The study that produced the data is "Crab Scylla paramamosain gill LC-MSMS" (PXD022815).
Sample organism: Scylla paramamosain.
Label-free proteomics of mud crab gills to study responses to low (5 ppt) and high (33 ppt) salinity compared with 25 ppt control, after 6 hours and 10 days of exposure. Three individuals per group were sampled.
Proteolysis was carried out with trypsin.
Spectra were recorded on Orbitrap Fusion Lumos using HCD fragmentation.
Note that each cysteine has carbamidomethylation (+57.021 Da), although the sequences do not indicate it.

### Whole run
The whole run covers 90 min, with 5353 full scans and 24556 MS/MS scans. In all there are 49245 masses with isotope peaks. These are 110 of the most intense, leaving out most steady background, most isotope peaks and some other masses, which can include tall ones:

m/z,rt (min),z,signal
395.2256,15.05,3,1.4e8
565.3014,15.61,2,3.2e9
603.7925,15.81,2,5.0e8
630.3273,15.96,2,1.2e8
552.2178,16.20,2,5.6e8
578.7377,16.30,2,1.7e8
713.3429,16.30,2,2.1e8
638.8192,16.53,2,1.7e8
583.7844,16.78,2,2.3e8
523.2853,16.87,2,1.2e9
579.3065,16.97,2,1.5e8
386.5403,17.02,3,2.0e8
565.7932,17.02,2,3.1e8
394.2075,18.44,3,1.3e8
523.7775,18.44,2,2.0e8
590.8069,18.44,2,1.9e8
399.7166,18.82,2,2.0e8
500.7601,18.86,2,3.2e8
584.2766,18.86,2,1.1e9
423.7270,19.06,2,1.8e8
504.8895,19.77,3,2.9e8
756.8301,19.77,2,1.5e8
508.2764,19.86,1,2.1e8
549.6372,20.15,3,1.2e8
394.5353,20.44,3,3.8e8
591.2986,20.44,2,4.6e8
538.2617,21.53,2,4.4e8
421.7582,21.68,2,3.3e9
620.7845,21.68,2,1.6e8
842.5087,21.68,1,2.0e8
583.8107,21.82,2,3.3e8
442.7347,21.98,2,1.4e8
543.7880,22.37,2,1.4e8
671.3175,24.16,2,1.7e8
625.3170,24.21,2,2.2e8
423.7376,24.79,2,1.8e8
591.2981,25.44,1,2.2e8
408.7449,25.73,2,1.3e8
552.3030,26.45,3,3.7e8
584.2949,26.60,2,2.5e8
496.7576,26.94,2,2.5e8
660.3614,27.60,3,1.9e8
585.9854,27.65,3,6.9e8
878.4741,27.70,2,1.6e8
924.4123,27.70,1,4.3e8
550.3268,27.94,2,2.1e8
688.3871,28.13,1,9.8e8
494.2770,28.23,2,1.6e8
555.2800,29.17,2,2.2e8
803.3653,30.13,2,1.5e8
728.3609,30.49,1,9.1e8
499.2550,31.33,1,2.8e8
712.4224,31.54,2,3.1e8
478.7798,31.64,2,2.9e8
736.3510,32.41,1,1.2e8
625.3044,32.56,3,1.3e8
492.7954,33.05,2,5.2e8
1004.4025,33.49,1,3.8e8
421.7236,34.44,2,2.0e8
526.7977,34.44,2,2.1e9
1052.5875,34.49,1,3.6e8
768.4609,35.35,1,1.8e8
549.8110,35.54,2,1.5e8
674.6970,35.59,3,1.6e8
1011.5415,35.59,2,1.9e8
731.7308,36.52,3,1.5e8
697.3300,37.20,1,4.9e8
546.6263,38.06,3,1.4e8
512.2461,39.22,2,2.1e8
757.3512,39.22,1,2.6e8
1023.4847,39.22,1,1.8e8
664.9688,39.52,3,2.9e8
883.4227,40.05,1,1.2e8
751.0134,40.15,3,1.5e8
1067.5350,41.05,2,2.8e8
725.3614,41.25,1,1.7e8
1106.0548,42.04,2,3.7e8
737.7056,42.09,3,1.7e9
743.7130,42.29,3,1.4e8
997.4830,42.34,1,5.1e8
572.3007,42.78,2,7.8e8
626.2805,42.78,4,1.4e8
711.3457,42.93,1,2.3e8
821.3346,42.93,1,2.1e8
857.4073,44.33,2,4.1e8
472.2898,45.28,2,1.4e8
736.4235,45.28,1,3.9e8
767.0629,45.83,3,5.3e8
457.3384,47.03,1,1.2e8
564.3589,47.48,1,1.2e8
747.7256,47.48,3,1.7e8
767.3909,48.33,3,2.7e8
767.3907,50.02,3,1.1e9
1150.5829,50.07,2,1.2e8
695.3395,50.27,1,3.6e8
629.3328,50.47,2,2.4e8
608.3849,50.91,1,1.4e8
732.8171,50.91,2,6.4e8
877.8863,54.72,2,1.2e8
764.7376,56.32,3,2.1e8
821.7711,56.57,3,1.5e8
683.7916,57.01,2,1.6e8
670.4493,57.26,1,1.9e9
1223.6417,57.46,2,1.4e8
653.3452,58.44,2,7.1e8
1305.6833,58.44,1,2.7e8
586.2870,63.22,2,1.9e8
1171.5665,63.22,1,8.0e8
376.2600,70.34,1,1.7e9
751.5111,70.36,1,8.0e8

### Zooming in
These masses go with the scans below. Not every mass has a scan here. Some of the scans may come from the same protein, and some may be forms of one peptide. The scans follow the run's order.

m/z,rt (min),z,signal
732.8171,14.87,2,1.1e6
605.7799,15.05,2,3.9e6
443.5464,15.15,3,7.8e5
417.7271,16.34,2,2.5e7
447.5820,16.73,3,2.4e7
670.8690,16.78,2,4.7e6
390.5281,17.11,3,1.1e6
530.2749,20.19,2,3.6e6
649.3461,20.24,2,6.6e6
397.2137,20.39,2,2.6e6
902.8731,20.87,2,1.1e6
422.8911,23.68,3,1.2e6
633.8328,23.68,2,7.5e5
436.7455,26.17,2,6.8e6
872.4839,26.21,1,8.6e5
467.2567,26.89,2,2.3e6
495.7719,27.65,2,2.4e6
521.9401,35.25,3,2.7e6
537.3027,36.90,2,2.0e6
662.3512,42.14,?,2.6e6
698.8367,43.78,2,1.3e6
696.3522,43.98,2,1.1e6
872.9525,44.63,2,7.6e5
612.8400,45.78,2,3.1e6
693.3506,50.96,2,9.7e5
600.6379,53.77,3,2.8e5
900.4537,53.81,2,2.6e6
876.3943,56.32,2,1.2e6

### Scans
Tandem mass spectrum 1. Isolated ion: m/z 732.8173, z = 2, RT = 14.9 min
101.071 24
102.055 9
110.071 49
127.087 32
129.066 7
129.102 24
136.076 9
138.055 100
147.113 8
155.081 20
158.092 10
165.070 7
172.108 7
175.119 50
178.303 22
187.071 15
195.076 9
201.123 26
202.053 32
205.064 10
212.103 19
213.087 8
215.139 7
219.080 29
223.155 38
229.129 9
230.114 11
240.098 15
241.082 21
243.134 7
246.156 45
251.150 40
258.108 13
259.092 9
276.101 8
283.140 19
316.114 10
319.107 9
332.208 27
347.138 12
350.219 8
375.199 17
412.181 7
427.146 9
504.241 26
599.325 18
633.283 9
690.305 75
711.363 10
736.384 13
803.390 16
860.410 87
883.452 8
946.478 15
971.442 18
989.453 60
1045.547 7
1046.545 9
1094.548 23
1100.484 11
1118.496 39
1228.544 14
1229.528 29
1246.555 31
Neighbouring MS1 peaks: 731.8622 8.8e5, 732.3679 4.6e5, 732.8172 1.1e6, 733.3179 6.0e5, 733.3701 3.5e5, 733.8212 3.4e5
Leading candidate: AM[+15.9949]QEEGLGEEEAR [very high]
From: Malic enzyme (O3P69_009374, A0AAW0SV84)
Annotated peaks:
860.41  y8
690.31  y6
989.45  y9
175.12  y1
246.16  y2
1118.50  y10
1246.56  y11
219.08  b2
1229.53  y11-NH3
504.24  y4
101.07  imm(Q)
241.08  internal-EE-H2O
155.08  b2-CH4SO
283.14  b3-CH4SO
971.44  y9-H2O
375.20  y3
803.39  y7
187.07  internal-EG
240.10  internal-QE-H2O
1228.54  y11-H2O
258.11  internal-QE
347.14  b3
1100.48  y10-H2O
230.11  internal-QE-CO
158.09  y1-NH3
316.11  internal-EEG
102.06  imm(E)
633.28  y5
229.13  y2-NH3
259.09  internal-EE
276.10  internal-M[+15.9949]Q
412.18  b4-CH4SO

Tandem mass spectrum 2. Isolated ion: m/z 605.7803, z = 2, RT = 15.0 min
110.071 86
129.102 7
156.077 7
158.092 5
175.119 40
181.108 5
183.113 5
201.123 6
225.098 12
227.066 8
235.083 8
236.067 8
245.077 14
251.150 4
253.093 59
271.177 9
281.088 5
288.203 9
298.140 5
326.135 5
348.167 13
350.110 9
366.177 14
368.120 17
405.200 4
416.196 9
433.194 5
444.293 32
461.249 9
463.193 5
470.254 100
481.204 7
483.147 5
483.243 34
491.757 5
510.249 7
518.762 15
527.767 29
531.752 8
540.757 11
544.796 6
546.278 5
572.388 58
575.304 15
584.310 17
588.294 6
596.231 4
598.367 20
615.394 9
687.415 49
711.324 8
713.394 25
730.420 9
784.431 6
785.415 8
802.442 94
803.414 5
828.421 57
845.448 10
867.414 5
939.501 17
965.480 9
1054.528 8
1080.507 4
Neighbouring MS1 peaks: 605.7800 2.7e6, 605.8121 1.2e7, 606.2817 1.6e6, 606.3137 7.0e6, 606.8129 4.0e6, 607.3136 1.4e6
Leading candidate: EDVGVGTHHLM[+15.9949] [very low] or EDVGVGTHH[+15.9949]LM [very low]
Same sequence; the site is what is uncertain.
From: Cryptocyanin (O3P69_017402, A0AAW0SBN5), if the peptide is right
Annotated peaks for the first candidate:
110.07  imm(H)
245.08  b2
416.20  y3
227.07  b2-H2O
711.32  y6
803.41  y8-CH4SO
867.41  y8
326.14  b3-H2O

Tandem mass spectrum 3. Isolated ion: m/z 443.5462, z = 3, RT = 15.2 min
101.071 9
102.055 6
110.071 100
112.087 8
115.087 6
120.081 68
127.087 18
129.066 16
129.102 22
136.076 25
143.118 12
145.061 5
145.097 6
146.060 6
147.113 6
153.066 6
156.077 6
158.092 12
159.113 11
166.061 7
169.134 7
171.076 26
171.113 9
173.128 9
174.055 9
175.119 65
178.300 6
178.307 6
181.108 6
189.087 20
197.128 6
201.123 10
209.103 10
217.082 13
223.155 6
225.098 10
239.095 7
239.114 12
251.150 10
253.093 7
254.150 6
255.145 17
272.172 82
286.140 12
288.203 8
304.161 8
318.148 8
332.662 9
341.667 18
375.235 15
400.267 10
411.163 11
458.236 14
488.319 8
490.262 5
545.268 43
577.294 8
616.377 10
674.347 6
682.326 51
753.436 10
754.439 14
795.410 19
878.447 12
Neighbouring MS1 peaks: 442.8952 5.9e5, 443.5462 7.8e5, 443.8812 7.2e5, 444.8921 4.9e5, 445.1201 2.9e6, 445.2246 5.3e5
Leading candidate: TDGLM[+15.9949]IHSGEPR [very high]
From: 40S ribosomal protein S3 (O3P69_017014, A0AAW0TU93)
Annotated peaks:
110.07  imm(H)
272.17  y2
175.12  y1
682.33  y6
545.27  y5
189.09  a2
795.41  y7
341.67  y6^2
255.15  y2-NH3
458.24  y4
217.08  b2
158.09  y1-NH3
143.12  internal-GL-CO
286.14  internal-DGL
878.45  y8-CH4SO
411.16  internal-HSGE
251.15  internal-IH
225.10  internal-HS
332.66  y6-H2O^2
171.11  internal-GL
318.15  internal-GLM[+15.9949]
112.09  imm(R-NH3)
102.06  imm(E)
223.16  internal-IH-CO
145.06  internal-SG

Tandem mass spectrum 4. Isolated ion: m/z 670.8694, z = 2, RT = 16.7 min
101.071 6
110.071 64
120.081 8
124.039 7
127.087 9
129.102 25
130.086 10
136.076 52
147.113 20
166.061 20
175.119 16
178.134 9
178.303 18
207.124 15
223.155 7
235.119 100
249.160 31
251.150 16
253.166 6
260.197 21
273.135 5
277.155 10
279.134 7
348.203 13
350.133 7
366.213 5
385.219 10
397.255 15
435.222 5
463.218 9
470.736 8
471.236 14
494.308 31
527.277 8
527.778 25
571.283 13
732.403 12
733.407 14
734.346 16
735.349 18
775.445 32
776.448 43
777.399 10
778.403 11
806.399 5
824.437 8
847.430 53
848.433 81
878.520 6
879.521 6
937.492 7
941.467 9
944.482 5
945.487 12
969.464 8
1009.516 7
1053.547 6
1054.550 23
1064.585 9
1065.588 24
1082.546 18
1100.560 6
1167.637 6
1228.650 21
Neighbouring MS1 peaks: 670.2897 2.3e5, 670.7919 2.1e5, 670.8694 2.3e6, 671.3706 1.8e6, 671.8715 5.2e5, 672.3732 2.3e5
Leading candidate: IYGEIRDPHLK [very high]
From: Tyrosinase copper-binding domain-containing protein (O3P69_015072, A0AAW0T4A0)
Annotated peaks:
110.07  imm(H)
847.43  b7
136.08  imm(Y)
249.16  a2
494.31  y4
129.10  y1-H2O
260.20  y2
147.11  y1
397.26  y3
348.20  internal-PHL
732.40  b6
130.09  y1-NH3
385.22  internal-IRD
277.16  b2
1064.59  y9
463.22  b4
350.13  internal-YGE
879.52  y7 isotope
878.52  y7
944.48  b8
435.22  a4

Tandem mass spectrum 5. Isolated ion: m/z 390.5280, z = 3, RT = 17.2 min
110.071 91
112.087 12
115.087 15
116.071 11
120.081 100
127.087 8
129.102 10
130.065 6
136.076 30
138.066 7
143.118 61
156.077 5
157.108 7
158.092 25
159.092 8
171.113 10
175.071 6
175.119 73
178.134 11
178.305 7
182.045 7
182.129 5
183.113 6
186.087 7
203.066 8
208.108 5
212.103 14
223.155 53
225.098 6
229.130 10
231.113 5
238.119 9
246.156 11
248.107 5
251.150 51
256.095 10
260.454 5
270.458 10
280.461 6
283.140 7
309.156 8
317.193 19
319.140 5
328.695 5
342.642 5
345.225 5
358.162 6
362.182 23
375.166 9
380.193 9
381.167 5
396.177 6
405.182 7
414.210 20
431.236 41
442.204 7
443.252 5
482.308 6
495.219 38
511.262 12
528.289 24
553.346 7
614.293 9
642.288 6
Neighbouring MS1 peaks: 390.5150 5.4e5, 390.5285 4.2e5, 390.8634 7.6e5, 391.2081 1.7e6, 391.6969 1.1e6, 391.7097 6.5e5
Leading candidate: HLEDFPNAAR [very high]
From: Proteasome subunit alpha type (O3P69_001693, A0AAW0V3U1)
Annotated peaks:
120.08  imm(F)
110.07  imm(H)
175.12  y1
223.16  a2
251.15  b2
431.24  y4
495.22  b4
158.09  y1-NH3
528.29  y5
362.18  b3-H2O
414.21  y4-NH3
317.19  y3
212.10  internal-PN
511.26  y5-NH3
112.09  imm(R-NH3)
246.16  y2
229.13  y2-NH3
380.19  b3
614.29  a5
157.11  y1-H2O
186.09  internal-NA
283.14  internal-PNA
642.29  b5
358.16  internal-LED

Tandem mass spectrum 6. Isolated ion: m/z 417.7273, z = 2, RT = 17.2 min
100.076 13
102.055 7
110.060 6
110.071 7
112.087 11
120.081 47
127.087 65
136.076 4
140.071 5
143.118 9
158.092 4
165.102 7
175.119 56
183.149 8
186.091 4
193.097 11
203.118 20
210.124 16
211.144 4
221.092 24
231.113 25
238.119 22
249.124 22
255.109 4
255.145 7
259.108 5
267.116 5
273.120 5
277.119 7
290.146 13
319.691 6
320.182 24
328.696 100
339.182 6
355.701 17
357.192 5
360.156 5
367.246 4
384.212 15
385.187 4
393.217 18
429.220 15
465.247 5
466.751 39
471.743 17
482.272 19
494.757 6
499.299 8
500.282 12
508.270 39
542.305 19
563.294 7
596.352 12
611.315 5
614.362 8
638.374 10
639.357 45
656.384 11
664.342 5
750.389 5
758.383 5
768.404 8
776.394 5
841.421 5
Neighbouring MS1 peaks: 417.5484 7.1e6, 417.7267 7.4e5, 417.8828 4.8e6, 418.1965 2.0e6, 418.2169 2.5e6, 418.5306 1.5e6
Leading candidate: unknown

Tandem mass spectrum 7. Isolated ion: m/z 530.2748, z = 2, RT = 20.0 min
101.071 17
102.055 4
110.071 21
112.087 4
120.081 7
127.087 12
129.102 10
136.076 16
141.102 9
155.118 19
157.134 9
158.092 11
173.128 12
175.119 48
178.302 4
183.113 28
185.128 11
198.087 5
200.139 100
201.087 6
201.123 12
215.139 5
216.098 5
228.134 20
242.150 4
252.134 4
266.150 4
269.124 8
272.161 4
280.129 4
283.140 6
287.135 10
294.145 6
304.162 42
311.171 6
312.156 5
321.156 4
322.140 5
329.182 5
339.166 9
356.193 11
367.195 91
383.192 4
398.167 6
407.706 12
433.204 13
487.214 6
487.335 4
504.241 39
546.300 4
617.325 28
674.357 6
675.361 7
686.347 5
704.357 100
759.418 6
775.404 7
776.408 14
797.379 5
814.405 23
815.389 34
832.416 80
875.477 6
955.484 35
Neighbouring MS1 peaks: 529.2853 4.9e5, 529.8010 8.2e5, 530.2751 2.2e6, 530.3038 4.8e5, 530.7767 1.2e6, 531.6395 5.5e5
Leading candidate: NLQSLAEER [very high]
From: Ribosomal protein L15 (O3P69_005752, A0AAW0U8E5)
Annotated peaks:
704.36  y6
200.14  a2
832.42  y7
175.12  y1
304.16  y2
504.24  y4
815.39  y7-NH3
617.33  y5
183.11  internal-SL-H2O
814.41  y7-H2O
228.13  b2
101.07  imm(Q)
433.20  y3
173.13  internal-SL-CO
407.71  y7-H2O^2
201.12  internal-SL
185.13  internal-LA
158.09  y1-NH3
356.19  b3
287.14  y2-NH3
157.13  internal-LA-CO
339.17  b3-NH3
201.09  internal-AE
311.17  internal-LQS-H2O
487.21  y4-NH3
216.10  internal-QS
329.18  internal-LQS
198.09  internal-QS-H2O
686.35  y6-H2O
102.06  imm(E)
242.15  internal-LQ
112.09  imm(R-NH3)
272.16  internal-SLA

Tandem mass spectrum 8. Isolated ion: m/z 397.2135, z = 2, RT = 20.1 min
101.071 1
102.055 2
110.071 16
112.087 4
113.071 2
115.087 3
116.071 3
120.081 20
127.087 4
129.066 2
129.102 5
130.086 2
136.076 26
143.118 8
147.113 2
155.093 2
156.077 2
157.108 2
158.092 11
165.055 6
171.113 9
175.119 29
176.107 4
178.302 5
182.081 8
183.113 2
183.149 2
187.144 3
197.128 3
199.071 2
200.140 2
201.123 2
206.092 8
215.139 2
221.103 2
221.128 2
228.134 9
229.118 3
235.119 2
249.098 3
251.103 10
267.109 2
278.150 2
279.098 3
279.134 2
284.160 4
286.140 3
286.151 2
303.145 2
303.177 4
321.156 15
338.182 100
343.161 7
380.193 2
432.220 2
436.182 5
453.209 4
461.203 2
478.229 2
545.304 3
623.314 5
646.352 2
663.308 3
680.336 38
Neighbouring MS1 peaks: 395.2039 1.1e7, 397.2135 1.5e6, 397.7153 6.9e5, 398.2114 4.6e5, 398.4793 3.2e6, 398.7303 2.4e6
Leading candidate: IGGLDYR [very high]
From: RRM domain-containing protein (O3P69_019644, A0AAW0SYA2)
Annotated peaks:
338.18  y2
680.34  y6
175.12  y1
136.08  imm(Y)
321.16  y2-NH3
158.09  y1-NH3
251.10  internal-DY-CO
171.11  b2
228.13  b3
143.12  a2
343.16  internal-GGLD
623.31  y5
436.18  y3-NH3
453.21  y3
112.09  imm(R-NH3)
229.12  internal-LD
286.14  internal-GLD
663.31  y6-NH3
279.10  internal-DY
201.12  internal-LD-CO
157.11  y1-H2O
200.14  a3

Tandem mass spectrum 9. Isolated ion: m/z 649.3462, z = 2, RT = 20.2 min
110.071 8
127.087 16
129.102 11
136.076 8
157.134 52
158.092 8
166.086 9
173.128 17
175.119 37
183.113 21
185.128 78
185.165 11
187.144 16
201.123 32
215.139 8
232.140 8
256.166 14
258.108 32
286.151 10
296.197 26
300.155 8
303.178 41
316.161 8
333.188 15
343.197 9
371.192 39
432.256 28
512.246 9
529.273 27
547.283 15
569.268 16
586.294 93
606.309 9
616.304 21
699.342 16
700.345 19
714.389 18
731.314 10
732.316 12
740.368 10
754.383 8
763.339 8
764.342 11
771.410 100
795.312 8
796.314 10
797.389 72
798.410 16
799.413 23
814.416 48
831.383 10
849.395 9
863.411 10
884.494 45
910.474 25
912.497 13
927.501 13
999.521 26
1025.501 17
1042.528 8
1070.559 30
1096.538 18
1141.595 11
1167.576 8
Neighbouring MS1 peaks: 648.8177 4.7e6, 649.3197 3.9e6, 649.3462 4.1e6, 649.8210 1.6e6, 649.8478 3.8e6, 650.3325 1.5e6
Leading candidate: LAADIGK[+43.0058]GPEQR [moderate]
From: ADP/ATP translocase (ANT2, V9SD76), if the peptide is right
Annotated peaks:
586.29  y5
185.13  b2
797.39  y7-NH3
157.13  a2
814.42  y7
303.18  y2
371.19  b4
175.12  y1
258.11  internal-EQ
529.27  y4
910.47  y8-NH3
1096.54  y10-NH3
1025.50  y9-NH3
569.27  y5-NH3
256.17  b3
927.50  y8
740.37  y6-NH3
286.15  y2-NH3
512.25  y4-NH3
343.20  a4
158.09  y1-NH3
300.16  internal-ADI
1042.53  y9
1167.58  y11-NH3

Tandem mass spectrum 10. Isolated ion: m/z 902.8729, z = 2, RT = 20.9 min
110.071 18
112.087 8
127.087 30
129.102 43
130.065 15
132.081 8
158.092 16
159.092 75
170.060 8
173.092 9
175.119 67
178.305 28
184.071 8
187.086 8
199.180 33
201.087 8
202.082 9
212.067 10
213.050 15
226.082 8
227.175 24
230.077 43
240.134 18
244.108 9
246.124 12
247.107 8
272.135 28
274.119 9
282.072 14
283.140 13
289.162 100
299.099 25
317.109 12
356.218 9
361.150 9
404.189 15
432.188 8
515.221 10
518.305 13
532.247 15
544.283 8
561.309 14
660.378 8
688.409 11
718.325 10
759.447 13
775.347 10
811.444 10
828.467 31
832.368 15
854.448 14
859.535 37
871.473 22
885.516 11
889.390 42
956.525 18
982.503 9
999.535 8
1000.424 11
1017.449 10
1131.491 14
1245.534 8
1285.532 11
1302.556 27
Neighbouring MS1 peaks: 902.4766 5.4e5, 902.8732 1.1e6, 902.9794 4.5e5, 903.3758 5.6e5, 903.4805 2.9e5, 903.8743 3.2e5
Leading candidate: NDSWGNNQGGGWQDNR [very high]
From: RRM domain-containing protein (O3P69_019644, A0AAW0SYA2)
Annotated peaks:
289.16  y2
159.09  imm(W)
175.12  y1
230.08  b2
889.39  y8
272.14  y2-NH3
1302.56  y12
299.10  b3-H2O
158.09  y1-NH3
832.37  y7
532.25  y4
404.19  y3
213.05  b2-NH3
1131.49  y10
317.11  b3
246.12  internal-SW-CO
1285.53  y12-NH3
1000.42  y9-NH3
515.22  y4-NH3
1017.45  y9
775.35  y6
212.07  b2-H2O
718.33  y5
202.08  a2
274.12  internal-SW
244.11  internal-WG
112.09  imm(R-NH3)
1245.53  y11

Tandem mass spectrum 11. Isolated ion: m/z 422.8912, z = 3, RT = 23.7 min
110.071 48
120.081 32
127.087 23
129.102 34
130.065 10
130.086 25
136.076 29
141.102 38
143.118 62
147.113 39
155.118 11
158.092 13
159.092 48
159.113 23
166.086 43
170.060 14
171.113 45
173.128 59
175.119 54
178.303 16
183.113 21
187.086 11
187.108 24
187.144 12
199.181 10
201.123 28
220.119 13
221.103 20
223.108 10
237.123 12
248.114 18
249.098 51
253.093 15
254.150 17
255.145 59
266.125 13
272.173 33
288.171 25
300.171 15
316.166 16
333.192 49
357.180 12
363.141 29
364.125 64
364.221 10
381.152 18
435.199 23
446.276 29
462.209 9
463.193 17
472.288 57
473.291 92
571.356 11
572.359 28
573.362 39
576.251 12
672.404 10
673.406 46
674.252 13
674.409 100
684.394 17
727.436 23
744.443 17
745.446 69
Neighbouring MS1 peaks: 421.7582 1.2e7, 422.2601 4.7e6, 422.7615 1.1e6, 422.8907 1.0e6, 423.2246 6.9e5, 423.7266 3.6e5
Leading candidate: QHDVNNILWK [very high]
From: Tyrosinase copper-binding domain-containing protein (O3P69_015072, A0AAW0T4A0)
Annotated peaks:
364.13  b3-NH3
249.10  b2-NH3
333.19  y2
110.07  imm(H)
159.09  imm(W)
673.41  y5
147.11  y1
129.10  y1-H2O
446.28  y3
363.14  b3-H2O
130.09  y1-NH3
248.11  b2-H2O
381.15  b3
463.19  b4-NH3
316.17  y2-NH3
266.13  b2
576.25  b5-H2O
462.21  b4-H2O

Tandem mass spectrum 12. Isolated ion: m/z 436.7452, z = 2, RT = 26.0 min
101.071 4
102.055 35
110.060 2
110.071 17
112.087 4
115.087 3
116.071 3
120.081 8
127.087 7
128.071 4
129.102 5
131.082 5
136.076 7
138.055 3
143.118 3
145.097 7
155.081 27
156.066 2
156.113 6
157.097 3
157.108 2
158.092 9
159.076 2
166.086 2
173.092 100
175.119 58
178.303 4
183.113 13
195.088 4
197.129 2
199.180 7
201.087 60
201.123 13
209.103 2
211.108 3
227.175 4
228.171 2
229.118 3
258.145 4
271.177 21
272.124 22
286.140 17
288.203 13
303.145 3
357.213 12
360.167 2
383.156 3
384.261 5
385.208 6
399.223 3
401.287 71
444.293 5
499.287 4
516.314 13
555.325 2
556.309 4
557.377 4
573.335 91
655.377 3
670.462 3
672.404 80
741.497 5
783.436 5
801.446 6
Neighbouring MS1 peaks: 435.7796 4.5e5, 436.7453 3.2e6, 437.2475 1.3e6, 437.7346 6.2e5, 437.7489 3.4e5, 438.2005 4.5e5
Leading candidate: AEVGDILR [very high]
From: Uncharacterized protein (D2DT08)
Annotated peaks:
173.09  a2
573.34  y5
672.40  y6
401.29  y3
201.09  b2
175.12  y1
102.06  imm(E)
272.12  internal-VGD
271.18  y2-NH3
286.14  internal-EVG
516.31  y4
288.20  y2
201.12  internal-EV-CO
158.09  y1-NH3
199.18  internal-IL-CO
385.21  internal-VGDI
801.45  y7
783.44  y7-H2O
129.10  internal-VG-CO
384.26  y3-NH3
556.31  y5-NH3
227.18  internal-IL
499.29  y4-NH3
112.09  imm(R-NH3)
229.12  internal-EV
157.10  internal-VG
399.22  internal-GDIL
211.11  internal-EV-H2O
655.38  y6-NH3
555.33  y5-H2O
157.11  y1-H2O

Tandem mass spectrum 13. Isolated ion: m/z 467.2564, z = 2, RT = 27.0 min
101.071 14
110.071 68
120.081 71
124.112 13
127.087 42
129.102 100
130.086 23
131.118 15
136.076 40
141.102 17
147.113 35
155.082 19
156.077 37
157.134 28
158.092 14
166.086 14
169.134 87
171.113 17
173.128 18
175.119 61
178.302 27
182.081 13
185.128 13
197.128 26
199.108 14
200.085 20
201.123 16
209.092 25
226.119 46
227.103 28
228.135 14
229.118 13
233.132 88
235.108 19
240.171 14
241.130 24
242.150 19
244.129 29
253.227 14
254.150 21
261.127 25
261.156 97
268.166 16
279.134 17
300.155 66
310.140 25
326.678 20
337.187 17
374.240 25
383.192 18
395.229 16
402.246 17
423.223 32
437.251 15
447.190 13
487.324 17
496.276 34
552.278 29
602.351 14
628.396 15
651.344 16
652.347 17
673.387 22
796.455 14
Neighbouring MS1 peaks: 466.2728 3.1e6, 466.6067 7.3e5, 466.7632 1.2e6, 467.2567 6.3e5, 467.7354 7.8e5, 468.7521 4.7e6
Leading candidate: M[+15.9949]LADLINK [very high]
From: Uncharacterized protein (D2DT08)
Annotated peaks:
129.10  y1-H2O
261.16  y2
233.13  a2
300.16  internal-LAD
147.11  y1
496.28  b5-CH4SO
244.13  y2-NH3
197.13  b2-CH4SO
374.24  y3
261.13  b2
130.09  y1-NH3
673.39  y6
383.19  b4-CH4SO
487.32  y4
268.17  b3-CH4SO
602.35  y5
447.19  b4

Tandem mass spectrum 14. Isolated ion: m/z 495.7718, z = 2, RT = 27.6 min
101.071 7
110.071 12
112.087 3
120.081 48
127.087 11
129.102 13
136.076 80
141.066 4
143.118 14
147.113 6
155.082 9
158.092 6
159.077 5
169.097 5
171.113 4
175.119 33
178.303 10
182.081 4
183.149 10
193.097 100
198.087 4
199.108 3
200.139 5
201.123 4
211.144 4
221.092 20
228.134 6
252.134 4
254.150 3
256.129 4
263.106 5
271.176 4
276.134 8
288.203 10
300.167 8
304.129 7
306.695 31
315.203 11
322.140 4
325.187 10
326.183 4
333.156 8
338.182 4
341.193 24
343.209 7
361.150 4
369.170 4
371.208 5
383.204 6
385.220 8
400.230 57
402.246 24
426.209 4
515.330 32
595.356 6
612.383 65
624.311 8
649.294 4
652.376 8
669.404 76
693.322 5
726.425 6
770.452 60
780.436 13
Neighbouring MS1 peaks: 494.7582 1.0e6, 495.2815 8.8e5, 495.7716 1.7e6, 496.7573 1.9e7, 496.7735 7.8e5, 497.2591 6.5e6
Leading candidate: GYTGPLNLR [very high]
From: P-type domain-containing protein (O3P69_010470, A0AAW0TUN8)
Annotated peaks:
193.10  a2
136.08  imm(Y)
669.40  y6
612.38  y5
770.45  y7
175.12  y1
515.33  y4
306.70  y5^2
402.25  y3
221.09  b2
127.09  internal-GP-CO
325.19  internal-PLN
183.15  internal-PL-CO
288.20  y2
155.08  internal-GP
385.22  y3-NH3
652.38  y6-NH3
304.13  b3-H2O
595.36  y5-NH3
158.09  y1-NH3
228.13  internal-LN
200.14  internal-LN-CO
159.08  internal-TG
361.15  b4-H2O
211.14  internal-PL
256.13  internal-TGP
271.18  y2-NH3
322.14  b3
141.07  internal-TG-H2O
112.09  imm(R-NH3)

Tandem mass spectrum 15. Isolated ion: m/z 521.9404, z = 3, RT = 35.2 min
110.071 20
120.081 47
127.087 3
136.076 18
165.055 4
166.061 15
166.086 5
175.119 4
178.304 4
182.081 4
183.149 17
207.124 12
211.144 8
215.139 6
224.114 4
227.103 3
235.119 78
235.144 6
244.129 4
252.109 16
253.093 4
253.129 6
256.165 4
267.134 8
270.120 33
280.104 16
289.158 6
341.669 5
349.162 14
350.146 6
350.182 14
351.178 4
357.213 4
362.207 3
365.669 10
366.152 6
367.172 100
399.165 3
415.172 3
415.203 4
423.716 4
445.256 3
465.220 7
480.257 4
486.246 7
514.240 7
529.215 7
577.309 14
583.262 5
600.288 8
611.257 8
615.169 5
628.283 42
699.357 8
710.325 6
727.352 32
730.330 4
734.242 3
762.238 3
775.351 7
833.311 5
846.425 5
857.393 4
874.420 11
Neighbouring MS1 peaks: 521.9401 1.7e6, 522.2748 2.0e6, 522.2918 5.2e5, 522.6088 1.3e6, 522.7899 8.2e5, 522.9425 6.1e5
Leading candidate: VYNHNVFIPIPHN [very high]
From: Cryptocyanin (O3P69_017402, A0AAW0SBN5)
Annotated peaks:
367.17  y3
235.12  internal-PH
120.08  imm(F)
628.28  b5
270.12  y2
727.35  b6
110.07  imm(H)
136.08  imm(Y)
183.15  internal-IP-CO
252.11  y2-H2O
577.31  y5
349.16  y3-H2O
207.12  internal-PH-CO
874.42  b7
699.36  a6
211.14  internal-IP
611.26  b5-NH3
600.29  a5
486.25  a4
529.22  internal-YNHN
514.24  b4
465.22  internal-NHNV
366.15  internal-NHN
350.15  y3-NH3
235.14  a2
710.33  b6-NH3
289.16  y5^2
846.43  a7
351.18  internal-HNV
253.09  y2-NH3
480.26  y4
857.39  b7-NH3
445.26  internal-PIPH
415.17  internal-YNH

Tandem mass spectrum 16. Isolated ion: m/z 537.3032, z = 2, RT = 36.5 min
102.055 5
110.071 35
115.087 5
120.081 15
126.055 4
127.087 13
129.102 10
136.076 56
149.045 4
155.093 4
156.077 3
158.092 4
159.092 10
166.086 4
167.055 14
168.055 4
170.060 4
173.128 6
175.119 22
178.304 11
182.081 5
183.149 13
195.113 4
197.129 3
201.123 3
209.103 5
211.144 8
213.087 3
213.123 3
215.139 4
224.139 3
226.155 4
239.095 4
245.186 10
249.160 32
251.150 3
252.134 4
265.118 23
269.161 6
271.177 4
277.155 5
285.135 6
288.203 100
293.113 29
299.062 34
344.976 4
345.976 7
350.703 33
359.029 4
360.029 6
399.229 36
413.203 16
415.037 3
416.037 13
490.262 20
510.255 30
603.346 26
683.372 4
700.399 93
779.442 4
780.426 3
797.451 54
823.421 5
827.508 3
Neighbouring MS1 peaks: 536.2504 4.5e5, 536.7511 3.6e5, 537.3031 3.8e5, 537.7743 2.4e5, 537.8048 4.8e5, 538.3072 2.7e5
Leading candidate: LYPPLSDIR [high]
From: Malic enzyme (O3P69_009374, A0AAW0SV84)
Annotated peaks:
288.20  y2
700.40  y6
136.08  imm(Y)
797.45  y7
399.23  y7^2
350.70  y6^2
249.16  a2
510.26  internal-PPLSD
603.35  y5
175.12  y1
490.26  y4
413.20  internal-PLSD
183.15  internal-PL-CO
211.14  internal-PL
173.13  internal-LS-CO
277.16  b2
158.09  y1-NH3
195.11  internal-PP
683.37  y6-NH3
779.44  y7-H2O
271.18  y2-NH3
201.12  internal-LS
780.43  y7-NH3

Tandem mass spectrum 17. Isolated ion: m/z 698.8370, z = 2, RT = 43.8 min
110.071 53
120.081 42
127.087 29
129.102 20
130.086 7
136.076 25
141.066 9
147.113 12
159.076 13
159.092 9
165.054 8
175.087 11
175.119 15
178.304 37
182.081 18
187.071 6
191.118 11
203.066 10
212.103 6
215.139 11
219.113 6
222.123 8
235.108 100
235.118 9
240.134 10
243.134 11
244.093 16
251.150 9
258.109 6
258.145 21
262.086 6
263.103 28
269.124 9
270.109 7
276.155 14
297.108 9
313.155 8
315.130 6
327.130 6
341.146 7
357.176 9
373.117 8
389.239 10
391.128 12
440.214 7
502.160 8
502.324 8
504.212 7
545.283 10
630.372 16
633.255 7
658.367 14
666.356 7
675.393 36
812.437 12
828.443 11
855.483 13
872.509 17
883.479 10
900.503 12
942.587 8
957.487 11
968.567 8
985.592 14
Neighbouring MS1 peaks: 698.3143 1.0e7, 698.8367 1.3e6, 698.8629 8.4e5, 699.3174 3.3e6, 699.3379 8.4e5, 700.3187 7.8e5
Leading candidate: DFLEM[+15.9949]NELIEK [very high]
From: Glutathione peroxidase (G3LVK2)
Annotated peaks:
235.11  a2
120.08  imm(F)
263.10  b2
258.15  y2-H2O
129.10  y1-H2O
276.16  y2
391.13  internal-EM[+15.9949]N
147.11  y1
828.44  y7-CH4SO
957.49  y8-CH4SO
389.24  y3
357.18  internal-NEL
502.32  y4
373.12  internal-EM[+15.9949]N-H2O
130.09  y1-NH3
504.21  internal-LEM[+15.9949]N

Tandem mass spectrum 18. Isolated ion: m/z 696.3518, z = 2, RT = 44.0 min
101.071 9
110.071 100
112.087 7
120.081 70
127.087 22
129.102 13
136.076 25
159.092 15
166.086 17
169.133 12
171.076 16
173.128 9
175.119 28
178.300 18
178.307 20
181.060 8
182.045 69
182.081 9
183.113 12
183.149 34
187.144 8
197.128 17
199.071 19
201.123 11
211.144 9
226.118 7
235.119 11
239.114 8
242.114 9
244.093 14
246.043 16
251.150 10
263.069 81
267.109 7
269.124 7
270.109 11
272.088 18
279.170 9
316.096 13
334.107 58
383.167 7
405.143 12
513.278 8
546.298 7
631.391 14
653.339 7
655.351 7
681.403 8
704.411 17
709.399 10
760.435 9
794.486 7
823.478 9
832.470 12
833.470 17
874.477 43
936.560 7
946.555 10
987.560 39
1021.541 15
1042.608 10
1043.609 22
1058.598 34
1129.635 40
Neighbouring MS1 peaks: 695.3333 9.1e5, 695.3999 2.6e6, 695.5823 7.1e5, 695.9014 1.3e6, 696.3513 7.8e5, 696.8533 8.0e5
Leading candidate: DM[+15.9949]AAINERPVIF [very high]
From: Malic enzyme (O3P69_009374, A0AAW0SV84)
Annotated peaks:
263.07  b2
120.08  imm(F)
334.11  b3
874.48  y7
1129.64  y10
987.56  y8
1058.60  y9
199.07  b2-CH4SO
166.09  y1
631.39  y5
316.10  b3-H2O
405.14  b4
270.11  b3-CH4SO
760.44  y6
279.17  y2
513.28  internal-INER
112.09  imm(R-NH3)

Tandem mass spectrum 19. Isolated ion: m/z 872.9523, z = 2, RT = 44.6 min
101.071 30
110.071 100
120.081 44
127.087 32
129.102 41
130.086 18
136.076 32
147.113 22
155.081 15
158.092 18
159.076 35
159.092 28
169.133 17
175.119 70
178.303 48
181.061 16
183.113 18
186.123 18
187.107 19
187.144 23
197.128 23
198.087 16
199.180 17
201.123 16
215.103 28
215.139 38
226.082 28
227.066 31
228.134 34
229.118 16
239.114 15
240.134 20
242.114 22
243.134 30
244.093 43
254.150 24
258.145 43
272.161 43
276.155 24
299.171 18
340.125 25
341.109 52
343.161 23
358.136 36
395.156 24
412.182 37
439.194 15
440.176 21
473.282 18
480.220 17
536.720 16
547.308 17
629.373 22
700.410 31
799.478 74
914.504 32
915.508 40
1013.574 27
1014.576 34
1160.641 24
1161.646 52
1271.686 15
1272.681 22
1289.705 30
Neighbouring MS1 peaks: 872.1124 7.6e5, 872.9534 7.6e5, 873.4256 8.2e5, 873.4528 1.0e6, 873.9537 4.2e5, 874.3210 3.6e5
Leading candidate: QDNVQFVDVAGVAQVR [very high]
From: Tyrosinase copper-binding domain-containing protein (O3P69_015072, A0AAW0T4A0)
Annotated peaks:
799.48  y8
175.12  y1
341.11  b3-NH3
120.08  imm(F)
244.09  b2
358.14  b3
228.13  internal-VAG
1014.58  y10 isotope
914.50  y9
700.41  y7
227.07  b2-NH3
101.07  a1
226.08  b2-H2O
1013.57  y10
340.13  b3-H2O
1160.64  y11
343.16  internal-DVAG
629.37  y6
440.18  b4-NH3
473.28  y4
158.09  y1-NH3
299.17  internal-VAQ
439.19  b4-H2O

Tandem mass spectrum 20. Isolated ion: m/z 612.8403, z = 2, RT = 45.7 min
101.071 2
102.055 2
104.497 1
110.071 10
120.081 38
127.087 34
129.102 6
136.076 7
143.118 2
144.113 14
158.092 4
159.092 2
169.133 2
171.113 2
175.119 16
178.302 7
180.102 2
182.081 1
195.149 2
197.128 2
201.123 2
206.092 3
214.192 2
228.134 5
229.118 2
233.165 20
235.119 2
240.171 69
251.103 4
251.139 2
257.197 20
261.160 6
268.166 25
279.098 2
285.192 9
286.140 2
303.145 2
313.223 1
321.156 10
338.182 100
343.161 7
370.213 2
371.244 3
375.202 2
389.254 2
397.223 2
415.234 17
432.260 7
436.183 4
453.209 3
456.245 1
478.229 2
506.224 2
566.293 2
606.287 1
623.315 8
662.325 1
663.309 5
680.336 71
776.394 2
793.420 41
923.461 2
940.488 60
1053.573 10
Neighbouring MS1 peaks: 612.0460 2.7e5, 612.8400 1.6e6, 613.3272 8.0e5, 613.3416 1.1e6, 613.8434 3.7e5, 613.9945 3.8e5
Compared with scan 8, the neutral mass is about 431.25 Da heavier. Recurring here: that scan's y1, y2, y3, y5 and y6.
Leading candidate: K[+43.0058]LFIGGLDYR [moderate] or [+43.0058]-KLFIGGLDYR [very low]
Same sequence; the site is what is uncertain.
From: RRM domain-containing protein (O3P69_019644, A0AAW0SYA2)
Annotated peaks for the first candidate:
338.18  y2
680.34  y6
940.49  y8
793.42  y7
120.08  imm(F)
268.17  b2-NH3
233.17  internal-LF-CO
257.20  a2
415.23  b3-NH3
175.12  y1
144.11  a1
1053.57  y9
321.16  y2-NH3
285.19  b2
623.32  y5
343.16  internal-GGLD
136.08  imm(Y)
432.26  b3
261.16  internal-LF
228.13  internal-IGG
663.31  y6-NH3
158.09  y1-NH3
436.18  y3-NH3
251.10  internal-DY-CO
453.21  y3
279.10  internal-DY
229.12  internal-LD
286.14  internal-GLD
923.46  y8-NH3
143.12  internal-IG-CO
776.39  y7-NH3
171.11  internal-IG
375.20  internal-FIGG
201.12  internal-LD-CO
566.29  y4
606.29  y5-NH3
662.33  y6-H2O

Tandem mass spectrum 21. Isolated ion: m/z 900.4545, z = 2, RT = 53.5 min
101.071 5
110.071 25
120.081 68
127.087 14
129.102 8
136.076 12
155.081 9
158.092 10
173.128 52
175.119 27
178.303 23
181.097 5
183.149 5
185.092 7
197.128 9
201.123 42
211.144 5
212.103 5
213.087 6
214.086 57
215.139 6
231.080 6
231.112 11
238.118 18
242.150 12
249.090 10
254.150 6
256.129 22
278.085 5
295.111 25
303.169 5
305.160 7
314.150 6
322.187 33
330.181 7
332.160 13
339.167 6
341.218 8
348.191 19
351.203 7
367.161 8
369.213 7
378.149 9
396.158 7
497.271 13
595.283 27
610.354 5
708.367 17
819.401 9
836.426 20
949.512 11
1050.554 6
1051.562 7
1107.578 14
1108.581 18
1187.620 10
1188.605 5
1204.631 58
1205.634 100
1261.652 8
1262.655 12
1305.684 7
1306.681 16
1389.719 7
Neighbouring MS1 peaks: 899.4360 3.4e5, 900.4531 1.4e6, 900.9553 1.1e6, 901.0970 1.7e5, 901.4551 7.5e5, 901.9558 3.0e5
Leading candidate: SIFM[+15.9949]TPGTIQIGSEFR [very high]
From: Uncharacterized protein (D2DT08)
Annotated peaks:
120.08  imm(F)
1204.63  y11
173.13  a2
201.12  b2
322.19  y2
175.12  y1
595.28  y5
295.11  internal-FM[+15.9949]
256.13  internal-TPG
836.43  y7
348.19  b3
238.12  internal-TPG-H2O
1108.58  y10 isotope
708.37  y6
1107.58  y10
127.09  internal-PG-CO
497.27  internal-PGTIQ
1262.66  b12
242.15  internal-IQ
949.51  y8
1187.62  b11-H2O
249.09  internal-M[+15.9949]T
158.09  y1-NH3
155.08  internal-PG
819.40  y7-NH3
197.13  internal-TI-H2O
378.15  internal-FM[+15.9949]T-H2O
305.16  y2-NH3
1051.56  y9 isotope
1305.68  y12
396.16  internal-FM[+15.9949]T
330.18  b3-H2O
369.21  internal-PGTI
1050.55  y9
215.14  internal-TI
231.08  internal-M[+15.9949]T-H2O
1188.61  b11-NH3
610.35  internal-PGTIQI
101.07  imm(Q)

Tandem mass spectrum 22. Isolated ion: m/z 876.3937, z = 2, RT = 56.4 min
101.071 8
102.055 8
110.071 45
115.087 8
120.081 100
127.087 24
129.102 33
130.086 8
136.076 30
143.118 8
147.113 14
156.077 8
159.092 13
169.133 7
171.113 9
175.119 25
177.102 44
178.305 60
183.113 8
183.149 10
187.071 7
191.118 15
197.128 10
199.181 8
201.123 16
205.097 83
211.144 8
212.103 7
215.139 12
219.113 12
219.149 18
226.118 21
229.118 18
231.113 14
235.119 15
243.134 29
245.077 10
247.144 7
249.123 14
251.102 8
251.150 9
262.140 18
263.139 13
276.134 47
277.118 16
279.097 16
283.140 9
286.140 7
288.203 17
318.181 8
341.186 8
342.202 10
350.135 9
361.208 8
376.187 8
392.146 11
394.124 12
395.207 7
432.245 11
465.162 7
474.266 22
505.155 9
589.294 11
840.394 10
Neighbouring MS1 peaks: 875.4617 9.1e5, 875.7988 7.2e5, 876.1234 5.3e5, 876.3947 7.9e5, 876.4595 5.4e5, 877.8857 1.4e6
Leading candidate: GFAFVEFEDYDAVDK [high]
From: RRM domain-containing protein (O3P69_019644, A0AAW0SYA2)
Annotated peaks:
120.08  imm(F)
205.10  b2
276.13  b3
177.10  a2
129.10  y1-H2O
136.08  imm(Y)
262.14  y2
147.11  y1
394.12  internal-DYD
432.25  y4
392.15  internal-FED
350.14  internal-YDA
102.06  imm(E)
361.21  y3
376.19  internal-FVE
130.09  y1-NH3
318.18  internal-AFV
286.14  internal-DAV
465.16  internal-DYDA

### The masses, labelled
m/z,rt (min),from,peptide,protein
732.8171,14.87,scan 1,AM[+15.9949]QEEGLGEEEAR,Malic enzyme (A0AAW0SV84)
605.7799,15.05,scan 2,EDVGVGTHHLM[+15.9949] (only a guess),"Cryptocyanin (A0AAW0SBN5), if the peptide is right"
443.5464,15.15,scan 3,TDGLM[+15.9949]IHSGEPR,40S ribosomal protein S3 (A0AAW0TU93)
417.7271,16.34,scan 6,unknown,-
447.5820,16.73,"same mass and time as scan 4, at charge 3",IYGEIRDPHLK,Tyrosinase copper-binding domain-containing protein (A0AAW0T4A0)
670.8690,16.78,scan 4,IYGEIRDPHLK,Tyrosinase copper-binding domain-containing protein (A0AAW0T4A0)
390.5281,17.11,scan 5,HLEDFPNAAR,Proteasome subunit alpha type (A0AAW0V3U1)
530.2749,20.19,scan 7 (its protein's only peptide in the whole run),NLQSLAEER,Ribosomal protein L15 (A0AAW0U8E5) (rests on one peptide)
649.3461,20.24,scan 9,LAADIGK[+43.0058]GPEQR (uncertain),"ANT2, if the peptide is right"
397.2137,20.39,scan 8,IGGLDYR,RRM domain-containing protein (A0AAW0SYA2)
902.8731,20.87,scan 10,NDSWGNNQGGGWQDNR,RRM domain-containing protein (A0AAW0SYA2)
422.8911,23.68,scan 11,QHDVNNILWK,Tyrosinase copper-binding domain-containing protein (A0AAW0T4A0)
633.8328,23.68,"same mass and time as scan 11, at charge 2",QHDVNNILWK,Tyrosinase copper-binding domain-containing protein (A0AAW0T4A0)
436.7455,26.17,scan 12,AEVGDILR,Uncharacterized protein (D2DT08)
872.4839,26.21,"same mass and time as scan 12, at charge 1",AEVGDILR,Uncharacterized protein (D2DT08)
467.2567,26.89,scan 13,M[+15.9949]LADLINK,Uncharacterized protein (D2DT08)
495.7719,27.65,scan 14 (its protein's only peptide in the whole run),GYTGPLNLR,P-type domain-containing protein (A0AAW0TUN8) (rests on one peptide)
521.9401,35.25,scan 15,VYNHNVFIPIPHN,Cryptocyanin (A0AAW0SBN5)
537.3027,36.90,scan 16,LYPPLSDIR,Malic enzyme (A0AAW0SV84)
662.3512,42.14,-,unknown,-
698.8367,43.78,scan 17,DFLEM[+15.9949]NELIEK,Glutathione peroxidase (G3LVK2)
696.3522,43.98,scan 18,DM[+15.9949]AAINERPVIF,Malic enzyme (A0AAW0SV84)
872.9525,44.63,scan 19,QDNVQFVDVAGVAQVR,Tyrosinase copper-binding domain-containing protein (A0AAW0T4A0)
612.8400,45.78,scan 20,K[+43.0058]LFIGGLDYR (site uncertain),RRM domain-containing protein (A0AAW0SYA2)
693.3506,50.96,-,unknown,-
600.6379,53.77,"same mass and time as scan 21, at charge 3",SIFM[+15.9949]TPGTIQIGSEFR,Uncharacterized protein (D2DT08)
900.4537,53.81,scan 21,SIFM[+15.9949]TPGTIQIGSEFR,Uncharacterized protein (D2DT08)
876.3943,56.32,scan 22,GFAFVEFEDYDAVDK,RRM domain-containing protein (A0AAW0SYA2)

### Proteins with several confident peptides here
- Scans 1, 16 and 18: 3 peptides of Malic enzyme (O3P69_009374, A0AAW0SV84). These scans cover residues 350-362, 429-440 and 534-542 of its 607 residues.
- Scans 4, 11 and 19: 3 peptides of Tyrosinase copper-binding domain-containing protein (O3P69_015072, A0AAW0T4A0). These scans cover residues 35-55 and 295-310 of its 635 residues.
- Scans 8, 10, 20 and 22: 4 peptides of RRM domain-containing protein (O3P69_019644, A0AAW0SYA2). These scans cover residues 37-46, 169-183 and 236-251 of its 386 residues.
- Scans 12, 13 and 21: 3 peptides of Uncharacterized protein (D2DT08). These scans cover residues 29-36 and 43-66 of its 121 residues.